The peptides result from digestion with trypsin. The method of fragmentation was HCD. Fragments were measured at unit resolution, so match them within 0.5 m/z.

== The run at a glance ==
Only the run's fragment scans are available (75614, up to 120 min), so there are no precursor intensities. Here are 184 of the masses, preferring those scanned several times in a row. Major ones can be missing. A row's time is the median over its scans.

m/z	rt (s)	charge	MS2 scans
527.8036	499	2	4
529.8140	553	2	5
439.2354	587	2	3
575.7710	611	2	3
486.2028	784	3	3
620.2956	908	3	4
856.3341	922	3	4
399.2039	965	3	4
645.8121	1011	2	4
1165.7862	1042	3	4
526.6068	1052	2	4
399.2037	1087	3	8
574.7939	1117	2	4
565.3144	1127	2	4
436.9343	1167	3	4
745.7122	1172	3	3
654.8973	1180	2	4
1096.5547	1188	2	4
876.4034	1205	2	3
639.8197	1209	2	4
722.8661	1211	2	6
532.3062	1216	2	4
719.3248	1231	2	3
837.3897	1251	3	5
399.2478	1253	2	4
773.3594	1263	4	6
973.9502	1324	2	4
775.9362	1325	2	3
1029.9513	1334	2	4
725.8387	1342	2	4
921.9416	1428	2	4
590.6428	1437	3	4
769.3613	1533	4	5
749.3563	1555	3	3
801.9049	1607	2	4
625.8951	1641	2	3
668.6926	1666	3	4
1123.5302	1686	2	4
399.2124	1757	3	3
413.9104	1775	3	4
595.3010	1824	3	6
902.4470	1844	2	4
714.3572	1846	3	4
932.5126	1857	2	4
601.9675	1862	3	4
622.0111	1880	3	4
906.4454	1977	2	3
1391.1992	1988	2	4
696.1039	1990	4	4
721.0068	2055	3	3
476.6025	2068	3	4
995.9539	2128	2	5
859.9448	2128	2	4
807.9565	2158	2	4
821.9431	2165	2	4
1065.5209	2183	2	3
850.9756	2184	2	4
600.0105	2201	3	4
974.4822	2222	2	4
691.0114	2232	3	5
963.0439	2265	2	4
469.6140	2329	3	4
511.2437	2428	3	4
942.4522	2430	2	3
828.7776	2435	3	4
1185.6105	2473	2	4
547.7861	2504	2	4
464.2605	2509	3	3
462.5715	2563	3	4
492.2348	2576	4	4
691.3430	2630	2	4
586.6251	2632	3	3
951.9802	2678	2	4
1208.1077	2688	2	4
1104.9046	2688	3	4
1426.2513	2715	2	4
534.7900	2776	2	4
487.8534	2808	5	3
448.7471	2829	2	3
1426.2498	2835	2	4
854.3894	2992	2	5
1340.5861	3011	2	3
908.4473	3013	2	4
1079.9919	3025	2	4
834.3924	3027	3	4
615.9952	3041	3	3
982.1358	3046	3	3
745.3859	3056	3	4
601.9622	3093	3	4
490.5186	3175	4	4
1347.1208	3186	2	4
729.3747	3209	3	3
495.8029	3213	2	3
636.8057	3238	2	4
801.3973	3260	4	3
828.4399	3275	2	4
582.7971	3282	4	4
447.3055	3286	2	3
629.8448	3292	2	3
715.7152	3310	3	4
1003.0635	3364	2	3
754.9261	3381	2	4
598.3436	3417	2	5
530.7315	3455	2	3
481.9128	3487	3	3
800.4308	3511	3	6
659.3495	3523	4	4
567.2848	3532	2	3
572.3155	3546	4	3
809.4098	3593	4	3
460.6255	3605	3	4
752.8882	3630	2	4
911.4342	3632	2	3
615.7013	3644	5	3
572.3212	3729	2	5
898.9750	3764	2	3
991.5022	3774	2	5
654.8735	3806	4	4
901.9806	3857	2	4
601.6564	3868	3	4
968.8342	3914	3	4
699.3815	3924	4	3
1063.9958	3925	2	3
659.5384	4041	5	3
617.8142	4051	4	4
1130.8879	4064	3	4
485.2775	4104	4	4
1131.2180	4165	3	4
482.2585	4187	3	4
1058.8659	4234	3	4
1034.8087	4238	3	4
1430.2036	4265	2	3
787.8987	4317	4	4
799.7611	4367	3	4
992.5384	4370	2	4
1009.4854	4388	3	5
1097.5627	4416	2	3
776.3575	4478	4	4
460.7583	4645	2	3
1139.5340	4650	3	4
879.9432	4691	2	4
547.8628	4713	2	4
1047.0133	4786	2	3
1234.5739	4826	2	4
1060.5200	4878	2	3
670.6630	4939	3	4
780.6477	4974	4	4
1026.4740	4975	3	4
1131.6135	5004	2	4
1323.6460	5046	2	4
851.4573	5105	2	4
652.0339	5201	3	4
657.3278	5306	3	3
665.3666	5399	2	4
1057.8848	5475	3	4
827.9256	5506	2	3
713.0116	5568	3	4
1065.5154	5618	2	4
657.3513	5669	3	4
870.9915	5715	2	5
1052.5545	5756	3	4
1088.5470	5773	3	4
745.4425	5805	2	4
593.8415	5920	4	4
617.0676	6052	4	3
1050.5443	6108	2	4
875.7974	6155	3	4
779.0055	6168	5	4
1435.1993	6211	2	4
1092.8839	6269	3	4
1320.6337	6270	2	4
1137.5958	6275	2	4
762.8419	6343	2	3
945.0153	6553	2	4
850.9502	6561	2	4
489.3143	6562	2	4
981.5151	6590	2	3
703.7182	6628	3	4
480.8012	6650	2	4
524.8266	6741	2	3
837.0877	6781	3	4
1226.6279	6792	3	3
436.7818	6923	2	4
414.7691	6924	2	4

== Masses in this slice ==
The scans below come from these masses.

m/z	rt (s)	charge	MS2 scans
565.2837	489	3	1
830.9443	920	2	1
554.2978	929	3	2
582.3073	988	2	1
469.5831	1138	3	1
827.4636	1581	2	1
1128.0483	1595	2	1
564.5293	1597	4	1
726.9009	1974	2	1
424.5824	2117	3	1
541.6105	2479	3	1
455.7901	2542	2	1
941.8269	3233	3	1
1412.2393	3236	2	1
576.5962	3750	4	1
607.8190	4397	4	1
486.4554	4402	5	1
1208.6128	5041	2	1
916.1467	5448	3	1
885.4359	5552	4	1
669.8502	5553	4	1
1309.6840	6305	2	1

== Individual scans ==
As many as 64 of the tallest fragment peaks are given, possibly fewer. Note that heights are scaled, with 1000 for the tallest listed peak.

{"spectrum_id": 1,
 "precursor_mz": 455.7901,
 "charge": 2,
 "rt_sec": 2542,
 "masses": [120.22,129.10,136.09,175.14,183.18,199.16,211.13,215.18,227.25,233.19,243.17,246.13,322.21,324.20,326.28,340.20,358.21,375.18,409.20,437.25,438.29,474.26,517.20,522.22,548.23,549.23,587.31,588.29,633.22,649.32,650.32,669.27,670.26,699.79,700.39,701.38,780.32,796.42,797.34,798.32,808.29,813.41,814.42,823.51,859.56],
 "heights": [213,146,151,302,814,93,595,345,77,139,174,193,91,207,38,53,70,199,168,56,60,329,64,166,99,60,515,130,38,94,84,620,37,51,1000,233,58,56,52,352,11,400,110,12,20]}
Annotation:
y1	175.14
y3	375.18
y4	474.26
y5	587.31
y6	700.39
y7	813.41
b2	211.13
b3	324.20
b4	437.25
y3-NH3	358.21
y7-NH3	796.42
a2	183.18
y5 13C	588.29
y6 13C	701.38
y7 13C	814.42
Likeliest peptide: PLLLVAER
Probability correct: 0.99

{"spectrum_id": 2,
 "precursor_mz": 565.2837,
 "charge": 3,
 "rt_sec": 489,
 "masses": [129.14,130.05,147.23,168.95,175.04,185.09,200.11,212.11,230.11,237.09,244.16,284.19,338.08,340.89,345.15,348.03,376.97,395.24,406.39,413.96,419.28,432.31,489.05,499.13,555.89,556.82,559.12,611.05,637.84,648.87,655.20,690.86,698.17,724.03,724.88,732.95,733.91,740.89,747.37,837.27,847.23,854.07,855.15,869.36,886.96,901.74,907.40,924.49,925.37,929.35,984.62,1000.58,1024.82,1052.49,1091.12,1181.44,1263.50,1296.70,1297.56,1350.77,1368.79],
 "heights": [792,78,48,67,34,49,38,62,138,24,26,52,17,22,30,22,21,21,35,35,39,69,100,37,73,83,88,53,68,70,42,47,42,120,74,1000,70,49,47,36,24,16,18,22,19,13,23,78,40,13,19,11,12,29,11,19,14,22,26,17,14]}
Annotation:
y1	175.04
y3	432.31
y6	837.27
y6^2	419.28
y7	924.49
y8	1052.49
y10	1296.70
y10^2	648.87
y12^2	732.95
y12^3	489.05
b2	230.11
y7-NH3	907.40
b2-H2O	212.11
y12-H2O^2 or y5	724.03
y7 13C	925.37
Likeliest peptide: TKPADEQSIYEKER
Probability correct: 0.99

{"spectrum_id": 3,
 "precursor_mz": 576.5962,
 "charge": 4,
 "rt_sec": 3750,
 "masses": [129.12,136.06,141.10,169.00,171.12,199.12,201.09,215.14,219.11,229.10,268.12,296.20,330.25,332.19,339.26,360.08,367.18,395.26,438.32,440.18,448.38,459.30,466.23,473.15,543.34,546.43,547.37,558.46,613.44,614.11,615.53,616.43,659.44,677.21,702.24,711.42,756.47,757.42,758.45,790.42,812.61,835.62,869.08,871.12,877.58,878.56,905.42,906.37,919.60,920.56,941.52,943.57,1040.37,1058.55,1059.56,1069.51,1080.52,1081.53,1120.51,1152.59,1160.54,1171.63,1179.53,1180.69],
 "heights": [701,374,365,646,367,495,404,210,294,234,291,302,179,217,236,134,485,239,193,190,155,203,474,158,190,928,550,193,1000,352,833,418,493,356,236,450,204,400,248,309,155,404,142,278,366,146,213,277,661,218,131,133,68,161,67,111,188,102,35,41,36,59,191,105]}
Annotation:
y3	332.19
y5	546.43
y6	659.44
y6^2	330.25
y7	758.45
y9	943.57
y10	1058.55
y11	1171.63
y14^2	757.42
y16^2	835.62
y17^2	871.12
y18^2	919.60
y18^3	613.44
b2	169.00
b3	268.12
b4	367.18
b5	466.23
b9	790.42
b10	905.42
y1-H2O	129.12
a2	141.10
y10 13C	1059.56
Likeliest peptide: APVVVPAGVDVKIN(+0.98)GQVITIKGK
Probability correct: 0.90
Competing matches: APVVVPAGVDVKINGQ(+0.98)VITIKGK [0.05]

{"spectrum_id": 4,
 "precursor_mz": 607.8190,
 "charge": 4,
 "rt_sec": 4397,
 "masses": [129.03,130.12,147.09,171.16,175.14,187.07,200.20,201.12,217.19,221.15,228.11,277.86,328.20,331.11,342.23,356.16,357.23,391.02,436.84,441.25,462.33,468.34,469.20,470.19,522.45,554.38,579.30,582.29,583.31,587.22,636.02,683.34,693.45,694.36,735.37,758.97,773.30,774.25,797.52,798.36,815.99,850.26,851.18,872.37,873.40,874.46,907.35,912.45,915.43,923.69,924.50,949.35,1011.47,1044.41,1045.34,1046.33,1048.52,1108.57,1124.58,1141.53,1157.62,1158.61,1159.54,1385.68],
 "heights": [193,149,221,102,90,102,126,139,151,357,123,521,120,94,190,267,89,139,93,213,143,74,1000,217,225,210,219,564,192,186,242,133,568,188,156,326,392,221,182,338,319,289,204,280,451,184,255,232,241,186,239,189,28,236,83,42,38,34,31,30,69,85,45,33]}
Annotation:
y1	147.09
y3	391.02
y4	462.33
y8	907.35
y9	1044.41
y10	1157.62
y10^2	579.30
y11^2	636.02
y12	1385.68
y12^2	693.45
y13^2	758.97
y14^2	815.99
y15^2	873.40
y16^2	923.69
b2	228.11
b3	356.16
b4	469.20
b5	582.29
b6	683.34
b6^2	342.23
b7	798.36
b8	912.45
b10	1158.61
y1-H2O	129.03
a3	328.20
a4	441.25
b3 13C	357.23
b4 13C	470.19
b5 13C	583.31
y9 13C	1045.34
b10 13C	1159.54
Likeliest peptide: ARQLLTDNMDILHAMKDALMK
Probability correct: 0.99

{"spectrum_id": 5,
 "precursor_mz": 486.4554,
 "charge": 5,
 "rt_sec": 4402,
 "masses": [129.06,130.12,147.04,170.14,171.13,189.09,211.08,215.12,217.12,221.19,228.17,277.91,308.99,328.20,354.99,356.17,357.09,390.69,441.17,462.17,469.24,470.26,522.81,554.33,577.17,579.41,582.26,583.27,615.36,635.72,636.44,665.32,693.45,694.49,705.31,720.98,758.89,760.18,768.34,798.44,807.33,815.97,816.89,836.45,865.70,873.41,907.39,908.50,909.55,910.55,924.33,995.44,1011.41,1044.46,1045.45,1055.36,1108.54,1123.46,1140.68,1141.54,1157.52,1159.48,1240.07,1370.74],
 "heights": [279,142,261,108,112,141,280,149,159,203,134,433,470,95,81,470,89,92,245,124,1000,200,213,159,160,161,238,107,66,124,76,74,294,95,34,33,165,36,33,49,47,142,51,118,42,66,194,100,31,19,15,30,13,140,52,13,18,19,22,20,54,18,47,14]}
The same neutral mass as scan 4, in a different charge state and at about the same time. Shared peaks include that scan's y9, y10, y10^2, y11^2, y12^2, y13^2, y14^2 and y15^2.
Annotation:
y1	147.04
y2	277.91
y4	462.17
y5	577.17
y6	705.31
y7	836.45
y8	907.39
y9	1044.46
y10	1157.52
y10^2	579.41
y11^2	635.72
y12^2	693.45
y13^2	758.89
y14^2	815.97
y15^2	873.41
b2	228.17
b3	356.17
b4	469.24
b5	582.26
b7	798.44
y1-H2O	129.06
b2-NH3	211.08
b6-H2O	665.32
a3	328.20
a5	554.33
b3 13C	357.09
b4 13C	470.26
b5 13C	583.27
y8 13C	908.50
y9 13C	1045.45
Likeliest peptide: ARQLLTDNMDILHAMKDALMK
Probability correct: 0.99

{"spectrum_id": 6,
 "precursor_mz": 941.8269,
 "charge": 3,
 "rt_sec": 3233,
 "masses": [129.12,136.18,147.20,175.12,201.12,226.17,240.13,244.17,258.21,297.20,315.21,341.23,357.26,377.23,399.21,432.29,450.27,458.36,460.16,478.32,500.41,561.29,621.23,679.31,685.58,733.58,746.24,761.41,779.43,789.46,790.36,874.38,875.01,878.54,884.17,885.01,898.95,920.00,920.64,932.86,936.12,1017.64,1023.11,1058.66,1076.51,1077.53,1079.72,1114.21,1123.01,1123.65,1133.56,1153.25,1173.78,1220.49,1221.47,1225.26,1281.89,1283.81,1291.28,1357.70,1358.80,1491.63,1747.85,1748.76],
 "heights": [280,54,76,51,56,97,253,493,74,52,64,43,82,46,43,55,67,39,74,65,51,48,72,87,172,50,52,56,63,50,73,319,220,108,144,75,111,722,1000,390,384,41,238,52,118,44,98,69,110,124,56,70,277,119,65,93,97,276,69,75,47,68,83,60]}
Annotation:
y1	147.20
y2	244.17
y3	357.26
y4	458.36
y7	790.36
y10	1133.56
y11	1220.49
y12	1357.70
y12^2	679.31
y16	1747.85
y16^2	874.38
y19^2	1023.11
y20^2	1079.72
y21^2	1123.01
y24^2	1283.81
y25^3	898.95
b2	258.21
b3	315.21
b4	478.32
b7	779.43
b8	878.54
b10	1076.51
y1-H2O	129.12
y2-H2O	226.17
y21-H2O^2	1114.21
b3-H2O	297.20
b4-H2O	460.16
b5-H2O	561.29
b7-H2O	761.41
b10-H2O	1058.66
b23-H2O^2	1225.26
b24-H2O^2	1281.89
a4	450.27
y22^2 or b11	1173.78
prec-H2O^3	936.12
imm. Y	136.18
b10 13C	1077.53
y11 13C	1221.47
y12 13C	1358.80
y16 13C	1748.76
Likeliest peptide: EKGYTSLVVVPVGHHSVEDFNATLPK
Probability correct: 0.99

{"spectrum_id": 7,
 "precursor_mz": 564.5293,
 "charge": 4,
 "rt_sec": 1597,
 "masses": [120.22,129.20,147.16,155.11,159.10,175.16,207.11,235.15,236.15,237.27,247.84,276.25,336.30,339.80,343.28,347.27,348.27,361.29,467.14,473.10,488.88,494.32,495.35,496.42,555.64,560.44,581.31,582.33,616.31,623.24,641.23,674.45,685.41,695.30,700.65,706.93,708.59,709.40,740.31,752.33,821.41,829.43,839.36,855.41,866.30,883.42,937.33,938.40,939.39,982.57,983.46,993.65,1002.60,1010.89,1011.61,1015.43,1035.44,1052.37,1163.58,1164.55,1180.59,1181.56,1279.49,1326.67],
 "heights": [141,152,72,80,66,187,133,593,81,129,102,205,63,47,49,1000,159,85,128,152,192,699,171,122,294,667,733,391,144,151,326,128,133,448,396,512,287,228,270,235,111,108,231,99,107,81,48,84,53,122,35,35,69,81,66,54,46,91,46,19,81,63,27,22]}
Annotation:
y1	175.16
y2	276.25
y3	347.27
y4	494.32
y4^2	247.84
y5	581.31
y6	695.30
y7	752.33
y8	866.30
y9	937.33
y10	1052.37
y11	1180.59
y13^3	473.10
y18^2	982.57
y19^2	1010.89
y19^3	674.45
y20^3	706.93
b2	235.15
b6	641.23
b7	740.31
b8	839.36
b9^2	488.88
y10-NH3	1035.44
y11-NH3	1163.58
b6-H2O	623.24
b8-H2O	821.41
a2	207.11
imm. F	120.22
y4 13C	495.35
y11-NH3 13C	1164.55
y11 13C	1181.56
Likeliest peptide: HPGSFDVVHVKDANGNSFATR
Probability correct: 0.99

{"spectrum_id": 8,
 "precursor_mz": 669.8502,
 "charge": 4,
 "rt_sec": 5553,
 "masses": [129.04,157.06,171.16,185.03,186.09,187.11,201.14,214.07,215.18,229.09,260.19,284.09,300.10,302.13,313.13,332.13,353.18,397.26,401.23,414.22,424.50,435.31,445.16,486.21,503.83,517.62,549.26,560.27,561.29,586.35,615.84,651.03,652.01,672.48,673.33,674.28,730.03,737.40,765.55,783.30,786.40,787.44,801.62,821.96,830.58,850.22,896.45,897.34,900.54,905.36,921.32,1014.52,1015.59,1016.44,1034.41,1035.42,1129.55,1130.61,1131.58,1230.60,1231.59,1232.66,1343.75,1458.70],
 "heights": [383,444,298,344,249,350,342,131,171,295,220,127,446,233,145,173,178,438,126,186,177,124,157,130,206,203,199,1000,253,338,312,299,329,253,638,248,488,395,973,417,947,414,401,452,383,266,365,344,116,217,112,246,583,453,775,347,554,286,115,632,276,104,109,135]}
Annotation:
y2	260.19
y3	397.26
y4	560.27
y5	673.33
y6	786.40
y8	1014.52
y9	1129.55
y10	1230.60
y10^2	615.84
y11	1343.75
y11^2	672.48
y12	1458.70
y12^2	730.03
y13^2	765.55
y14^2	821.96
b2	185.03
b3	313.13
b6	586.35
b9	905.36
b10	1034.41
b10^2	517.62
y1-H2O	129.04
a4	414.22
a2 or b3^2	157.06
y4 13C	561.29
y5 13C	674.28
y6 13C	787.44
b10 13C	1035.42
y9 13C	1130.61
y10 13C	1231.59
Likeliest peptide: LAKESGFDGELADLTDDILIYHLK
Probability correct: 0.99

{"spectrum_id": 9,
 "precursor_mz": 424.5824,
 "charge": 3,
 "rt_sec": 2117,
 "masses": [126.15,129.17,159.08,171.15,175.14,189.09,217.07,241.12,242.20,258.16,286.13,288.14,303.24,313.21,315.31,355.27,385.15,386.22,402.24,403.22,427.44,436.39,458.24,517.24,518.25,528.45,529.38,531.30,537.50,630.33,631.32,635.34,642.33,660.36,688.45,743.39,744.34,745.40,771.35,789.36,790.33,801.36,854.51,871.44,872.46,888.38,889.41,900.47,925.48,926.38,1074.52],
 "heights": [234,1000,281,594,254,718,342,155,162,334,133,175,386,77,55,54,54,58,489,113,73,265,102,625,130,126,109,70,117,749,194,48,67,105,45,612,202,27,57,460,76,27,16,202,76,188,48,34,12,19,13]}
Annotation:
y1	175.14
y3	402.24
y4	517.24
y5	630.33
y6	743.39
y7	871.44
y7^2	436.39
y9^2	528.45
b2	217.07
b6	642.33
y3-NH3	385.15
a2	189.09
y2 or b3	288.14
y3 13C	403.22
y4 13C	518.25
y5 13C	631.32
y6 13C	744.34
y7 13C	872.46
Likeliest peptide: SEALKILN(+0.98)NIR
Probability correct: 0.50
Competing matches: SEALKILNN(+0.98)IR [0.45]

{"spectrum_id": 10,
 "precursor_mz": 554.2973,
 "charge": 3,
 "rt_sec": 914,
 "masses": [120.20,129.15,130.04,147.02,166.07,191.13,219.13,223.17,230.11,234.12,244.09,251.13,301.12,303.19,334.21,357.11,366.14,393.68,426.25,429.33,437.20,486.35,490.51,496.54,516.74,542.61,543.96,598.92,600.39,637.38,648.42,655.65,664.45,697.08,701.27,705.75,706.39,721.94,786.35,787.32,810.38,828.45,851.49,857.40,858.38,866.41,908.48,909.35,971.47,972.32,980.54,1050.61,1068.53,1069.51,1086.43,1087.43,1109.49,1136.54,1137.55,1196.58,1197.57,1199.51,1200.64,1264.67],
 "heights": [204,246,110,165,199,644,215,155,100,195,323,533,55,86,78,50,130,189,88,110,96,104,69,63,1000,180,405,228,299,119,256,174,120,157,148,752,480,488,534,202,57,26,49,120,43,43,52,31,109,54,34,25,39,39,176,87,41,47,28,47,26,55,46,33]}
Annotation:
y1	147.02
y4^2	230.11
y7	851.49
y7^2	426.25
y8	980.54
y9	1109.49
y10	1196.58
y10^2	598.92
y11^2	648.42
y12^2	705.75
y13^3	516.74
b2	251.13
b3	366.14
b7	810.38
b11^2	637.38
y1-H2O	129.15
y12-H2O^2	697.08
a2	223.17
a4	437.20
y10 13C	1197.57
Likeliest peptide: LHDVSEEVHRALQK
Probability correct: 0.98

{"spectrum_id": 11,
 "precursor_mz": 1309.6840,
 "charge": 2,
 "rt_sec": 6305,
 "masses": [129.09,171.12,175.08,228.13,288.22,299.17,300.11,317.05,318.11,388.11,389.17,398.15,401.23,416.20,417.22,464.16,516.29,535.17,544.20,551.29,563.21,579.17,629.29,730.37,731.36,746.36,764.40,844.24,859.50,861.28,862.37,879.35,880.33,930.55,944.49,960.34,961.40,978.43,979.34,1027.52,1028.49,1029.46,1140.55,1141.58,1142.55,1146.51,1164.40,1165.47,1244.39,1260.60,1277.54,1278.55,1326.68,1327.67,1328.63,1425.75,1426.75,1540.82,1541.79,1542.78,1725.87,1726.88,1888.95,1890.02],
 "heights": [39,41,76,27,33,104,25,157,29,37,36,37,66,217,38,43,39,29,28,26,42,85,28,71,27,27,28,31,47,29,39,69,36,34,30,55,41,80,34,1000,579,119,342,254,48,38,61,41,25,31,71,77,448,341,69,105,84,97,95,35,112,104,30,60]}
Annotation:
y1	175.08
y2	288.22
y3	401.23
y4	516.29
y5	629.29
y7	859.50
y8	930.55
y9	1027.52
y10	1140.55
y11	1326.68
y12	1425.75
y13	1540.82
y15	1725.87
y9 13C	1028.49
y10 13C	1141.58
y11 13C	1327.67
y12 13C	1426.75
y13 13C	1541.79
y15 13C	1726.88
Likeliest peptide: GEKSTQVYGQDVWLPAETLDLIR
Probability correct: 0.90

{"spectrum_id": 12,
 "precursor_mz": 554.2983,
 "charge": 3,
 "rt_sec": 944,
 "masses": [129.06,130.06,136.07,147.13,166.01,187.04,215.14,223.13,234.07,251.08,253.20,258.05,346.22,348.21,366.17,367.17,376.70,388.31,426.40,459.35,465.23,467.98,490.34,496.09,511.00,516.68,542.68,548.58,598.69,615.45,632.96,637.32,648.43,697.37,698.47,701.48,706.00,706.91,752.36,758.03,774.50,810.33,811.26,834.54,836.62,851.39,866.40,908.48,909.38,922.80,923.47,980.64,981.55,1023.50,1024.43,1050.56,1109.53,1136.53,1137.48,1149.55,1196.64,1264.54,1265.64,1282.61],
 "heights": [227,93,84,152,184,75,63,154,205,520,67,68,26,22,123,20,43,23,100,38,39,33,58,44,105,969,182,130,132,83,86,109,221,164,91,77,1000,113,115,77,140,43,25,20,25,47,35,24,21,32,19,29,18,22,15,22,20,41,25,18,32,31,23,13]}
Same precursor as scan 10. The peaks in common include scan 10's y7^2, y8, y9, y10, y10^2, y11^2, y12^2 and y13^3.
Annotation:
y1	147.13
y3	388.31
y4	459.35
y5	615.45
y6	752.36
y6^2	376.70
y7	851.39
y7^2	426.40
y8	980.64
y9	1109.53
y10	1196.64
y10^2	598.69
y11^2	648.43
y12^2	706.00
y13^2	774.50
y13^3	516.68
b2	251.08
b3	366.17
b4	465.23
b7	810.33
b11^2	637.32
b13^2	758.03
y1-H2O	129.06
y2-NH3	258.05
y7-NH3	834.54
b3-H2O	348.21
a2	223.13
prec-H2O^3	548.58
b3 13C	367.17
b7 13C	811.26
y8 13C	981.55
Likeliest peptide: LHDVSEEVHRALQK
Probability correct: 0.99

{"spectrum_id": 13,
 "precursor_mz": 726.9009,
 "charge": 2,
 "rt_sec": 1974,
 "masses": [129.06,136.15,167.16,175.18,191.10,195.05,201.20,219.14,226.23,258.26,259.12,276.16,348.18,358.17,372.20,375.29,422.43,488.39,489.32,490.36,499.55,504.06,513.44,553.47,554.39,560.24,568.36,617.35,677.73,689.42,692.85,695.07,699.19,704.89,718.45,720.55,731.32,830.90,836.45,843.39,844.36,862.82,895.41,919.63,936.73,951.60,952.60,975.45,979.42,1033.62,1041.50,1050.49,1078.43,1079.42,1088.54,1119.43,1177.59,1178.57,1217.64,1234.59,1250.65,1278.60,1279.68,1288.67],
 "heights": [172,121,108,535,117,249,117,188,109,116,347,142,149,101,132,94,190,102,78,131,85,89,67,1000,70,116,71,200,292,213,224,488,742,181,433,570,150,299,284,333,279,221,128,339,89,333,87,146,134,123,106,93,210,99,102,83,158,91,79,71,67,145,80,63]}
Annotation:
y1	175.18
y2	276.16
y3	375.29
y7	836.45
y9^2	553.47
y10	1234.59
b2	219.14
b3	348.18
b5	617.35
b8	979.42
b8^2	490.36
b9	1078.43
b10	1177.59
b11	1278.60
y2-NH3	259.12
y3-NH3	358.17
y10-NH3	1217.64
y11-NH3	1288.67
a2	191.10
a11	1250.65
imm. Y	136.15
b9 13C	1079.42
b10 13C	1178.57
b11 13C	1279.68
Likeliest peptide: FAELRAQYVVTR
Probability correct: 0.99

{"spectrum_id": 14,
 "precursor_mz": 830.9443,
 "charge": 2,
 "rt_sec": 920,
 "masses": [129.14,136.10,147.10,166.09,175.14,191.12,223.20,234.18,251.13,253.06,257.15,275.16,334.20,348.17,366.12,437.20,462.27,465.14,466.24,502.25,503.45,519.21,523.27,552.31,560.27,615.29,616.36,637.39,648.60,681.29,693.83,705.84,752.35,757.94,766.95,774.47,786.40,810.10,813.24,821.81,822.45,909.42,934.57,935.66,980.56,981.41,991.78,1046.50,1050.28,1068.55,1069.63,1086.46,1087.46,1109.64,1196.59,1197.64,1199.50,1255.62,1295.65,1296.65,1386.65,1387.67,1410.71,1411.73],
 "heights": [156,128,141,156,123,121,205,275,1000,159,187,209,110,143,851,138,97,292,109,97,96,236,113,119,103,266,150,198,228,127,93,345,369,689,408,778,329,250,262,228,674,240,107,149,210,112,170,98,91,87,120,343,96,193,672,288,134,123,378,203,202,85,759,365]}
Same neutral mass as scan 12, in a different charge state and at about the same time. Recurring here: scan 12's y5, y6, y8, y9, y10, y11^2, y12^2 and y13^2.
Annotation:
y1	147.10
y2	275.16
y5	615.29
y6	752.35
y8	980.56
y9	1109.64
y10	1196.59
y11	1295.65
y11^2	648.60
y12	1410.71
y12^2	705.84
y13^2	774.47
b2	251.13
b3	366.12
b4	465.14
b5	552.31
b6	681.29
b8	909.42
b9	1046.50
b11^2	637.39
b12	1386.65
b12^2	693.83
b13^2	757.94
y2-H2O	257.15
b3-H2O	348.17
b11-H2O	1255.62
a2	223.20
a4	437.20
prec-H2O^2	821.81
b4 13C	466.24
y8 13C	981.41
y10 13C	1197.64
y11 13C	1296.65
b12 13C	1387.67
y12 13C	1411.73
Likeliest peptide: LHDVSEEVHRALQK
Probability correct: 0.99

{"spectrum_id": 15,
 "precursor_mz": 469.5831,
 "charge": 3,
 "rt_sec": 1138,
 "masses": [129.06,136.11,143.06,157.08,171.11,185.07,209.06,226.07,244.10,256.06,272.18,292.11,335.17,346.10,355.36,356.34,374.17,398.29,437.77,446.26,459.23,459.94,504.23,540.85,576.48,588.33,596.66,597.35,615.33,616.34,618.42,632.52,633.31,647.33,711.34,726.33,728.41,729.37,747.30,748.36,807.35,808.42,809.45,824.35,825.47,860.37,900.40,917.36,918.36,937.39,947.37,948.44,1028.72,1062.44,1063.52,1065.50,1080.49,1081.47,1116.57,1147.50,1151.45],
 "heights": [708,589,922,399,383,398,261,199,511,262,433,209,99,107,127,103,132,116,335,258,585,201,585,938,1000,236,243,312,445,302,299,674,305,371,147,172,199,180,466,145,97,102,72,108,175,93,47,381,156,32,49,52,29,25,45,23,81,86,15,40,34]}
Annotation:
y3	346.10
y5	504.23
y7	747.30
y7^2	374.17
y8	860.37
y9	917.36
y9^2	459.23
y10	1080.49
y10^2	540.85
y11	1151.45
y11^2	576.48
y13^3	446.26
b2	143.06
b3	256.06
y1-H2O	157.08
y6-NH3	615.33
y9-NH3	900.40
y10-H2O	1062.44
y10-NH3	1063.52
imm. Y	136.11
y7 13C	748.36
y9 13C	918.36
Likeliest peptide: AALAYGLDKGTGNR
Probability correct: 0.99

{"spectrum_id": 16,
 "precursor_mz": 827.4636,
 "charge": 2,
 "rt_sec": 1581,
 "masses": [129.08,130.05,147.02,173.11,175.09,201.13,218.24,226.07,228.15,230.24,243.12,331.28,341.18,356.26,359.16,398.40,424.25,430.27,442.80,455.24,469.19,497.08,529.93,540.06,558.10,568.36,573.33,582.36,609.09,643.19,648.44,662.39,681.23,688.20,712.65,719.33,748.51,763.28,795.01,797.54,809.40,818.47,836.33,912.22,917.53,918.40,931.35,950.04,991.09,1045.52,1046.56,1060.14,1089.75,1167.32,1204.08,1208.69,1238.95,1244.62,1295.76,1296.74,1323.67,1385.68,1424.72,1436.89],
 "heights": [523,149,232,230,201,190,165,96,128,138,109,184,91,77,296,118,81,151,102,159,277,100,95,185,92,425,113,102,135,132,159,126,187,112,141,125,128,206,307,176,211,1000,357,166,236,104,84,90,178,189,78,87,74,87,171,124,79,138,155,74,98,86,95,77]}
Annotation:
y1	147.02
y2	218.24
y3	331.28
y4	430.27
y6	558.10
y9	917.53
y10	1045.52
y11	1208.69
y12	1295.76
y12^2	648.44
y13	1424.72
b2	230.24
b3	359.16
b5	609.09
b7	836.33
b12	1323.67
b13	1436.89
y1-H2O	129.08
y2-NH3	201.13
b3-H2O	341.18
b6-H2O	719.33
b10-H2O^2	568.36
y9 13C	918.40
y10 13C	1046.56
y12 13C	1296.74
Likeliest peptide: TKESYKVPYGAVLAK
Probability correct: 0.99

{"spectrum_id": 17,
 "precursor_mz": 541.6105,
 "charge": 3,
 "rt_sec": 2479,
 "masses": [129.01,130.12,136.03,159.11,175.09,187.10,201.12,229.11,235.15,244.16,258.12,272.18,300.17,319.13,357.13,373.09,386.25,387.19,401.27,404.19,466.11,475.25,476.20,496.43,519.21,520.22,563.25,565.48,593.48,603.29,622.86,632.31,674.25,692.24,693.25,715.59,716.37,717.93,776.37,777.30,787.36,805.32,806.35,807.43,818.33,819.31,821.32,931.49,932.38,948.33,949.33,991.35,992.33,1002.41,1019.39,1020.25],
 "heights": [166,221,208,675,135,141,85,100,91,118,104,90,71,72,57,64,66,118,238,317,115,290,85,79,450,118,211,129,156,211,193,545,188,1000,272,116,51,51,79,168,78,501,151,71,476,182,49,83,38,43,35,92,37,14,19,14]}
Annotation:
y3	404.19
y4	519.21
y5	632.31
y6	818.33
y7	931.49
y7^2	466.11
b2	258.12
b5	563.25
b6	692.24
b7	805.32
b8	991.35
b8^2	496.43
y3-H2O	386.25
y3-NH3	387.19
b4-NH3	475.25
b7-H2O	787.36
imm. Y	136.03
imm. W	159.11
b4-NH3 13C	476.20
y4 13C	520.22
b6 13C	693.25
b7 13C	806.35
y6 13C	819.31
y7 13C	932.38
b8 13C	992.33
Likeliest peptide: TRAYAEIWLDQEK
Probability correct: 0.99

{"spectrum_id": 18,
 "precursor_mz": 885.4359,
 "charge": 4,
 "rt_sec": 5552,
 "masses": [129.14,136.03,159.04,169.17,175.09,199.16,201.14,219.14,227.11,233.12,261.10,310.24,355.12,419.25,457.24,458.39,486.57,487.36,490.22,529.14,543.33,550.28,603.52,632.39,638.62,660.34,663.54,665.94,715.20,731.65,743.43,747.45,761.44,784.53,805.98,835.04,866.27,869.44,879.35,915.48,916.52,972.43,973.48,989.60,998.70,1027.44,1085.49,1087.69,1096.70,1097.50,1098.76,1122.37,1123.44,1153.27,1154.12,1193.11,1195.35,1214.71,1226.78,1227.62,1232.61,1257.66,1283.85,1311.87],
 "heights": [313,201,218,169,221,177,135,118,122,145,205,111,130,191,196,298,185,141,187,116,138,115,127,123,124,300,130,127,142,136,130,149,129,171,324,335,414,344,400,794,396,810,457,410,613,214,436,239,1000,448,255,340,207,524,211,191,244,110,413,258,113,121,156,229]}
Annotation: none made
Likeliest peptide: none found

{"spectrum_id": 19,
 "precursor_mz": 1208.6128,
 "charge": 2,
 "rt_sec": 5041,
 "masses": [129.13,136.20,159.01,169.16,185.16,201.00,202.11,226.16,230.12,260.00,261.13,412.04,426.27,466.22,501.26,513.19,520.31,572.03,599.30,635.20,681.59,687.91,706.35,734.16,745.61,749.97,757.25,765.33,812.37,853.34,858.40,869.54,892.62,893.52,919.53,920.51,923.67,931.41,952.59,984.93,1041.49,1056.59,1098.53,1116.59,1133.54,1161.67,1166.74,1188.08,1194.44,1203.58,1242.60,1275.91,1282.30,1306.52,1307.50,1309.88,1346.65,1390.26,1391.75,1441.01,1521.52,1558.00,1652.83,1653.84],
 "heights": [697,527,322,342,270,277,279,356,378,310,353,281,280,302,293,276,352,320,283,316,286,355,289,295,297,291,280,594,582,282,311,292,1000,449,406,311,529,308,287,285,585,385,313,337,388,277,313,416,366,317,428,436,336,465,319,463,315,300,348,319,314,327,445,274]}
Annotation: none made
Likeliest peptide: not identified

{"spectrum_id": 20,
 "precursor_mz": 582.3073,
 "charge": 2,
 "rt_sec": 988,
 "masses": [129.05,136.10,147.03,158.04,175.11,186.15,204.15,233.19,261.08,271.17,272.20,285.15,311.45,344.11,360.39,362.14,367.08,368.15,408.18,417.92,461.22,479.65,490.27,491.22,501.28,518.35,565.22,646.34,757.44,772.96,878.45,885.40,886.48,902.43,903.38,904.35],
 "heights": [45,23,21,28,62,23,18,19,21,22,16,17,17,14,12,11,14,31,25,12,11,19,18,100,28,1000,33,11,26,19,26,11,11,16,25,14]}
Annotation:
y1	147.03
y4	518.35
y7	903.38
b2	261.08
y1-H2O	129.05
y7 13C	904.35
Likeliest peptide: YPEKQQDKK
Probability correct: 0.75

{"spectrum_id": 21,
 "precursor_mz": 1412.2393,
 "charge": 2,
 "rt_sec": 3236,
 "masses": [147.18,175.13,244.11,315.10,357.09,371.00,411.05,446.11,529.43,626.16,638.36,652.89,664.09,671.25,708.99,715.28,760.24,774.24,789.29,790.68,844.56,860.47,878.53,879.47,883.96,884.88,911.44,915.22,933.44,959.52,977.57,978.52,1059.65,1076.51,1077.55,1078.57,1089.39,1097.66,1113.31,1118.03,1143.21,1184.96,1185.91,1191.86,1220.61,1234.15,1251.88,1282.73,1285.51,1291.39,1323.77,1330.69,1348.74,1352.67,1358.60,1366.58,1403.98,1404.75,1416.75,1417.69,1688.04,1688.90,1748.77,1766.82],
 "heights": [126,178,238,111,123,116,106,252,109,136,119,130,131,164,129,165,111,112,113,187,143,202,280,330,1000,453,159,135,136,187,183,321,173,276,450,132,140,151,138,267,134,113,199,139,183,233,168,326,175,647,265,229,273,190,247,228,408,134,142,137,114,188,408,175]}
The same neutral mass as scan 6, at another charge and at about the same time. The peaks in common include that scan's b3, b8, b10, y1, y2, y3, y7 and y11.
Annotation:
y1	147.18
y2	244.11
y3	357.09
y5	529.43
y7	790.68
y11	1220.61
b3	315.10
b8	878.53
b9	977.57
b10	1076.51
b23^2	1234.15
b8-H2O	860.47
b9-H2O	959.52
b10-NH3	1059.65
a6	638.36
Likeliest peptide: EKGYTSLVVVPVGHHSVEDFNATLPK
Probability correct: 0.90

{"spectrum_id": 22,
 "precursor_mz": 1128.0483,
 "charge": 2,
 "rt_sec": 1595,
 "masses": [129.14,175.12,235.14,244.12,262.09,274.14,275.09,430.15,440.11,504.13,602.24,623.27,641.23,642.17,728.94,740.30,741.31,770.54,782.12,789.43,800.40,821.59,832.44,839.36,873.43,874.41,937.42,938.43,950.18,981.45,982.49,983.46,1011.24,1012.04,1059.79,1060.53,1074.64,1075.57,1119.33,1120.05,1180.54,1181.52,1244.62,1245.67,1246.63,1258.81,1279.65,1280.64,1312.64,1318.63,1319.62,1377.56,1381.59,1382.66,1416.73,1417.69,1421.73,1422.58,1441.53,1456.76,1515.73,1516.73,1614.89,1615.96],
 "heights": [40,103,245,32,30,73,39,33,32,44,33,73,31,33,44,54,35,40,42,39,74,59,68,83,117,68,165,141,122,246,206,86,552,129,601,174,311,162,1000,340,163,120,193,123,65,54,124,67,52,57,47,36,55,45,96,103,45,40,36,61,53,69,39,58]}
Same neutral mass as scan 7, at another charge and at about the same time. The peaks in common include that scan's b2, b6, b7, b8, y1, y9, y11 and y19^2.
Annotation:
y1	175.12
y9	937.42
y11	1180.54
y12	1279.65
y13	1416.73
y14	1515.73
y15	1614.89
y19^2	1011.24
y20^2	1059.79
b2	235.14
b6	641.23
b7	740.30
b8	839.36
b10	1075.57
b12	1318.63
b3-H2O	274.14
b6-H2O	623.27
b19-H2O^2	981.45
prec-H2O^2	1119.33
y11 13C	1181.52
y12 13C	1280.64
b12 13C	1319.62
y13 13C	1417.69
Likeliest peptide: HPGSFDVVHVKDANGNSFATR
Probability correct: 0.99

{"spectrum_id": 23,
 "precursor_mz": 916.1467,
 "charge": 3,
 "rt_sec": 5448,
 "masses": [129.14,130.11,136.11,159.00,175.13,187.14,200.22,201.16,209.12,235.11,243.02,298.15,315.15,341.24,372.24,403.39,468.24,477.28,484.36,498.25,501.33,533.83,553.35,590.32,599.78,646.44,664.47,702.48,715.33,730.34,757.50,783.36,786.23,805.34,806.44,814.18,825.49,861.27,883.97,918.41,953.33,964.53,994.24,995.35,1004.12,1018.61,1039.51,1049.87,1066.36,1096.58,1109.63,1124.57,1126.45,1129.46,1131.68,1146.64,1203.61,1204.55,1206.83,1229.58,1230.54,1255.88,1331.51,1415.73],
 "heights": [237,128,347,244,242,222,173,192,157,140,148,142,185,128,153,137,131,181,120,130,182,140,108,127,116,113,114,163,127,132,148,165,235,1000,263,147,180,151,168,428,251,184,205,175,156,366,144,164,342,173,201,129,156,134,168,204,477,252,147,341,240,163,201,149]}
Annotation:
y1	175.13
y7	805.34
y7^2	403.39
y8	918.41
y10	1146.64
y11	1203.61
y12	1331.51
b8	825.49
b9	953.33
b9^2	477.28
b10	1066.36
b10^2	533.83
b11	1229.58
b12	1415.73
y10-NH3	1129.46
b19-H2O^2	1039.51
imm. Y	136.11
imm. W	159.00
y7 13C	806.44
y11 13C	1204.55
b11 13C	1230.54
Likeliest peptide: QLADRVAAQLYWQGEVIPGEISFR
Probability correct: 0.90

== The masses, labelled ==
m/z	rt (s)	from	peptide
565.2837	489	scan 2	TKPADEQSIYEKER
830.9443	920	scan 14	LHDVSEEVHRALQK
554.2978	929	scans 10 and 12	LHDVSEEVHRALQK
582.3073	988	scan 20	YPEKQQDKK (uncertain)
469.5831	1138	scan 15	AALAYGLDKGTGNR
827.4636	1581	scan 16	TKESYKVPYGAVLAK
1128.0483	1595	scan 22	HPGSFDVVHVKDANGNSFATR
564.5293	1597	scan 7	HPGSFDVVHVKDANGNSFATR
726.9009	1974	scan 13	FAELRAQYVVTR
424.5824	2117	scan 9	SEALKILN(+0.98)NIR (site uncertain)
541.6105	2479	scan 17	TRAYAEIWLDQEK
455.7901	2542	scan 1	PLLLVAER
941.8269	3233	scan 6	EKGYTSLVVVPVGHHSVEDFNATLPK
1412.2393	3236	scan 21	EKGYTSLVVVPVGHHSVEDFNATLPK
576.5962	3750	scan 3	APVVVPAGVDVKIN(+0.98)GQVITIKGK (site uncertain)
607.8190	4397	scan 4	ARQLLTDNMDILHAMKDALMK
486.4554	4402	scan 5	ARQLLTDNMDILHAMKDALMK
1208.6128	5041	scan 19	unassigned
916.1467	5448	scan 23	QLADRVAAQLYWQGEVIPGEISFR
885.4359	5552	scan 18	unassigned
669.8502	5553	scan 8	LAKESGFDGELADLTDDILIYHLK
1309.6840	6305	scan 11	GEKSTQVYGQDVWLPAETLDLIR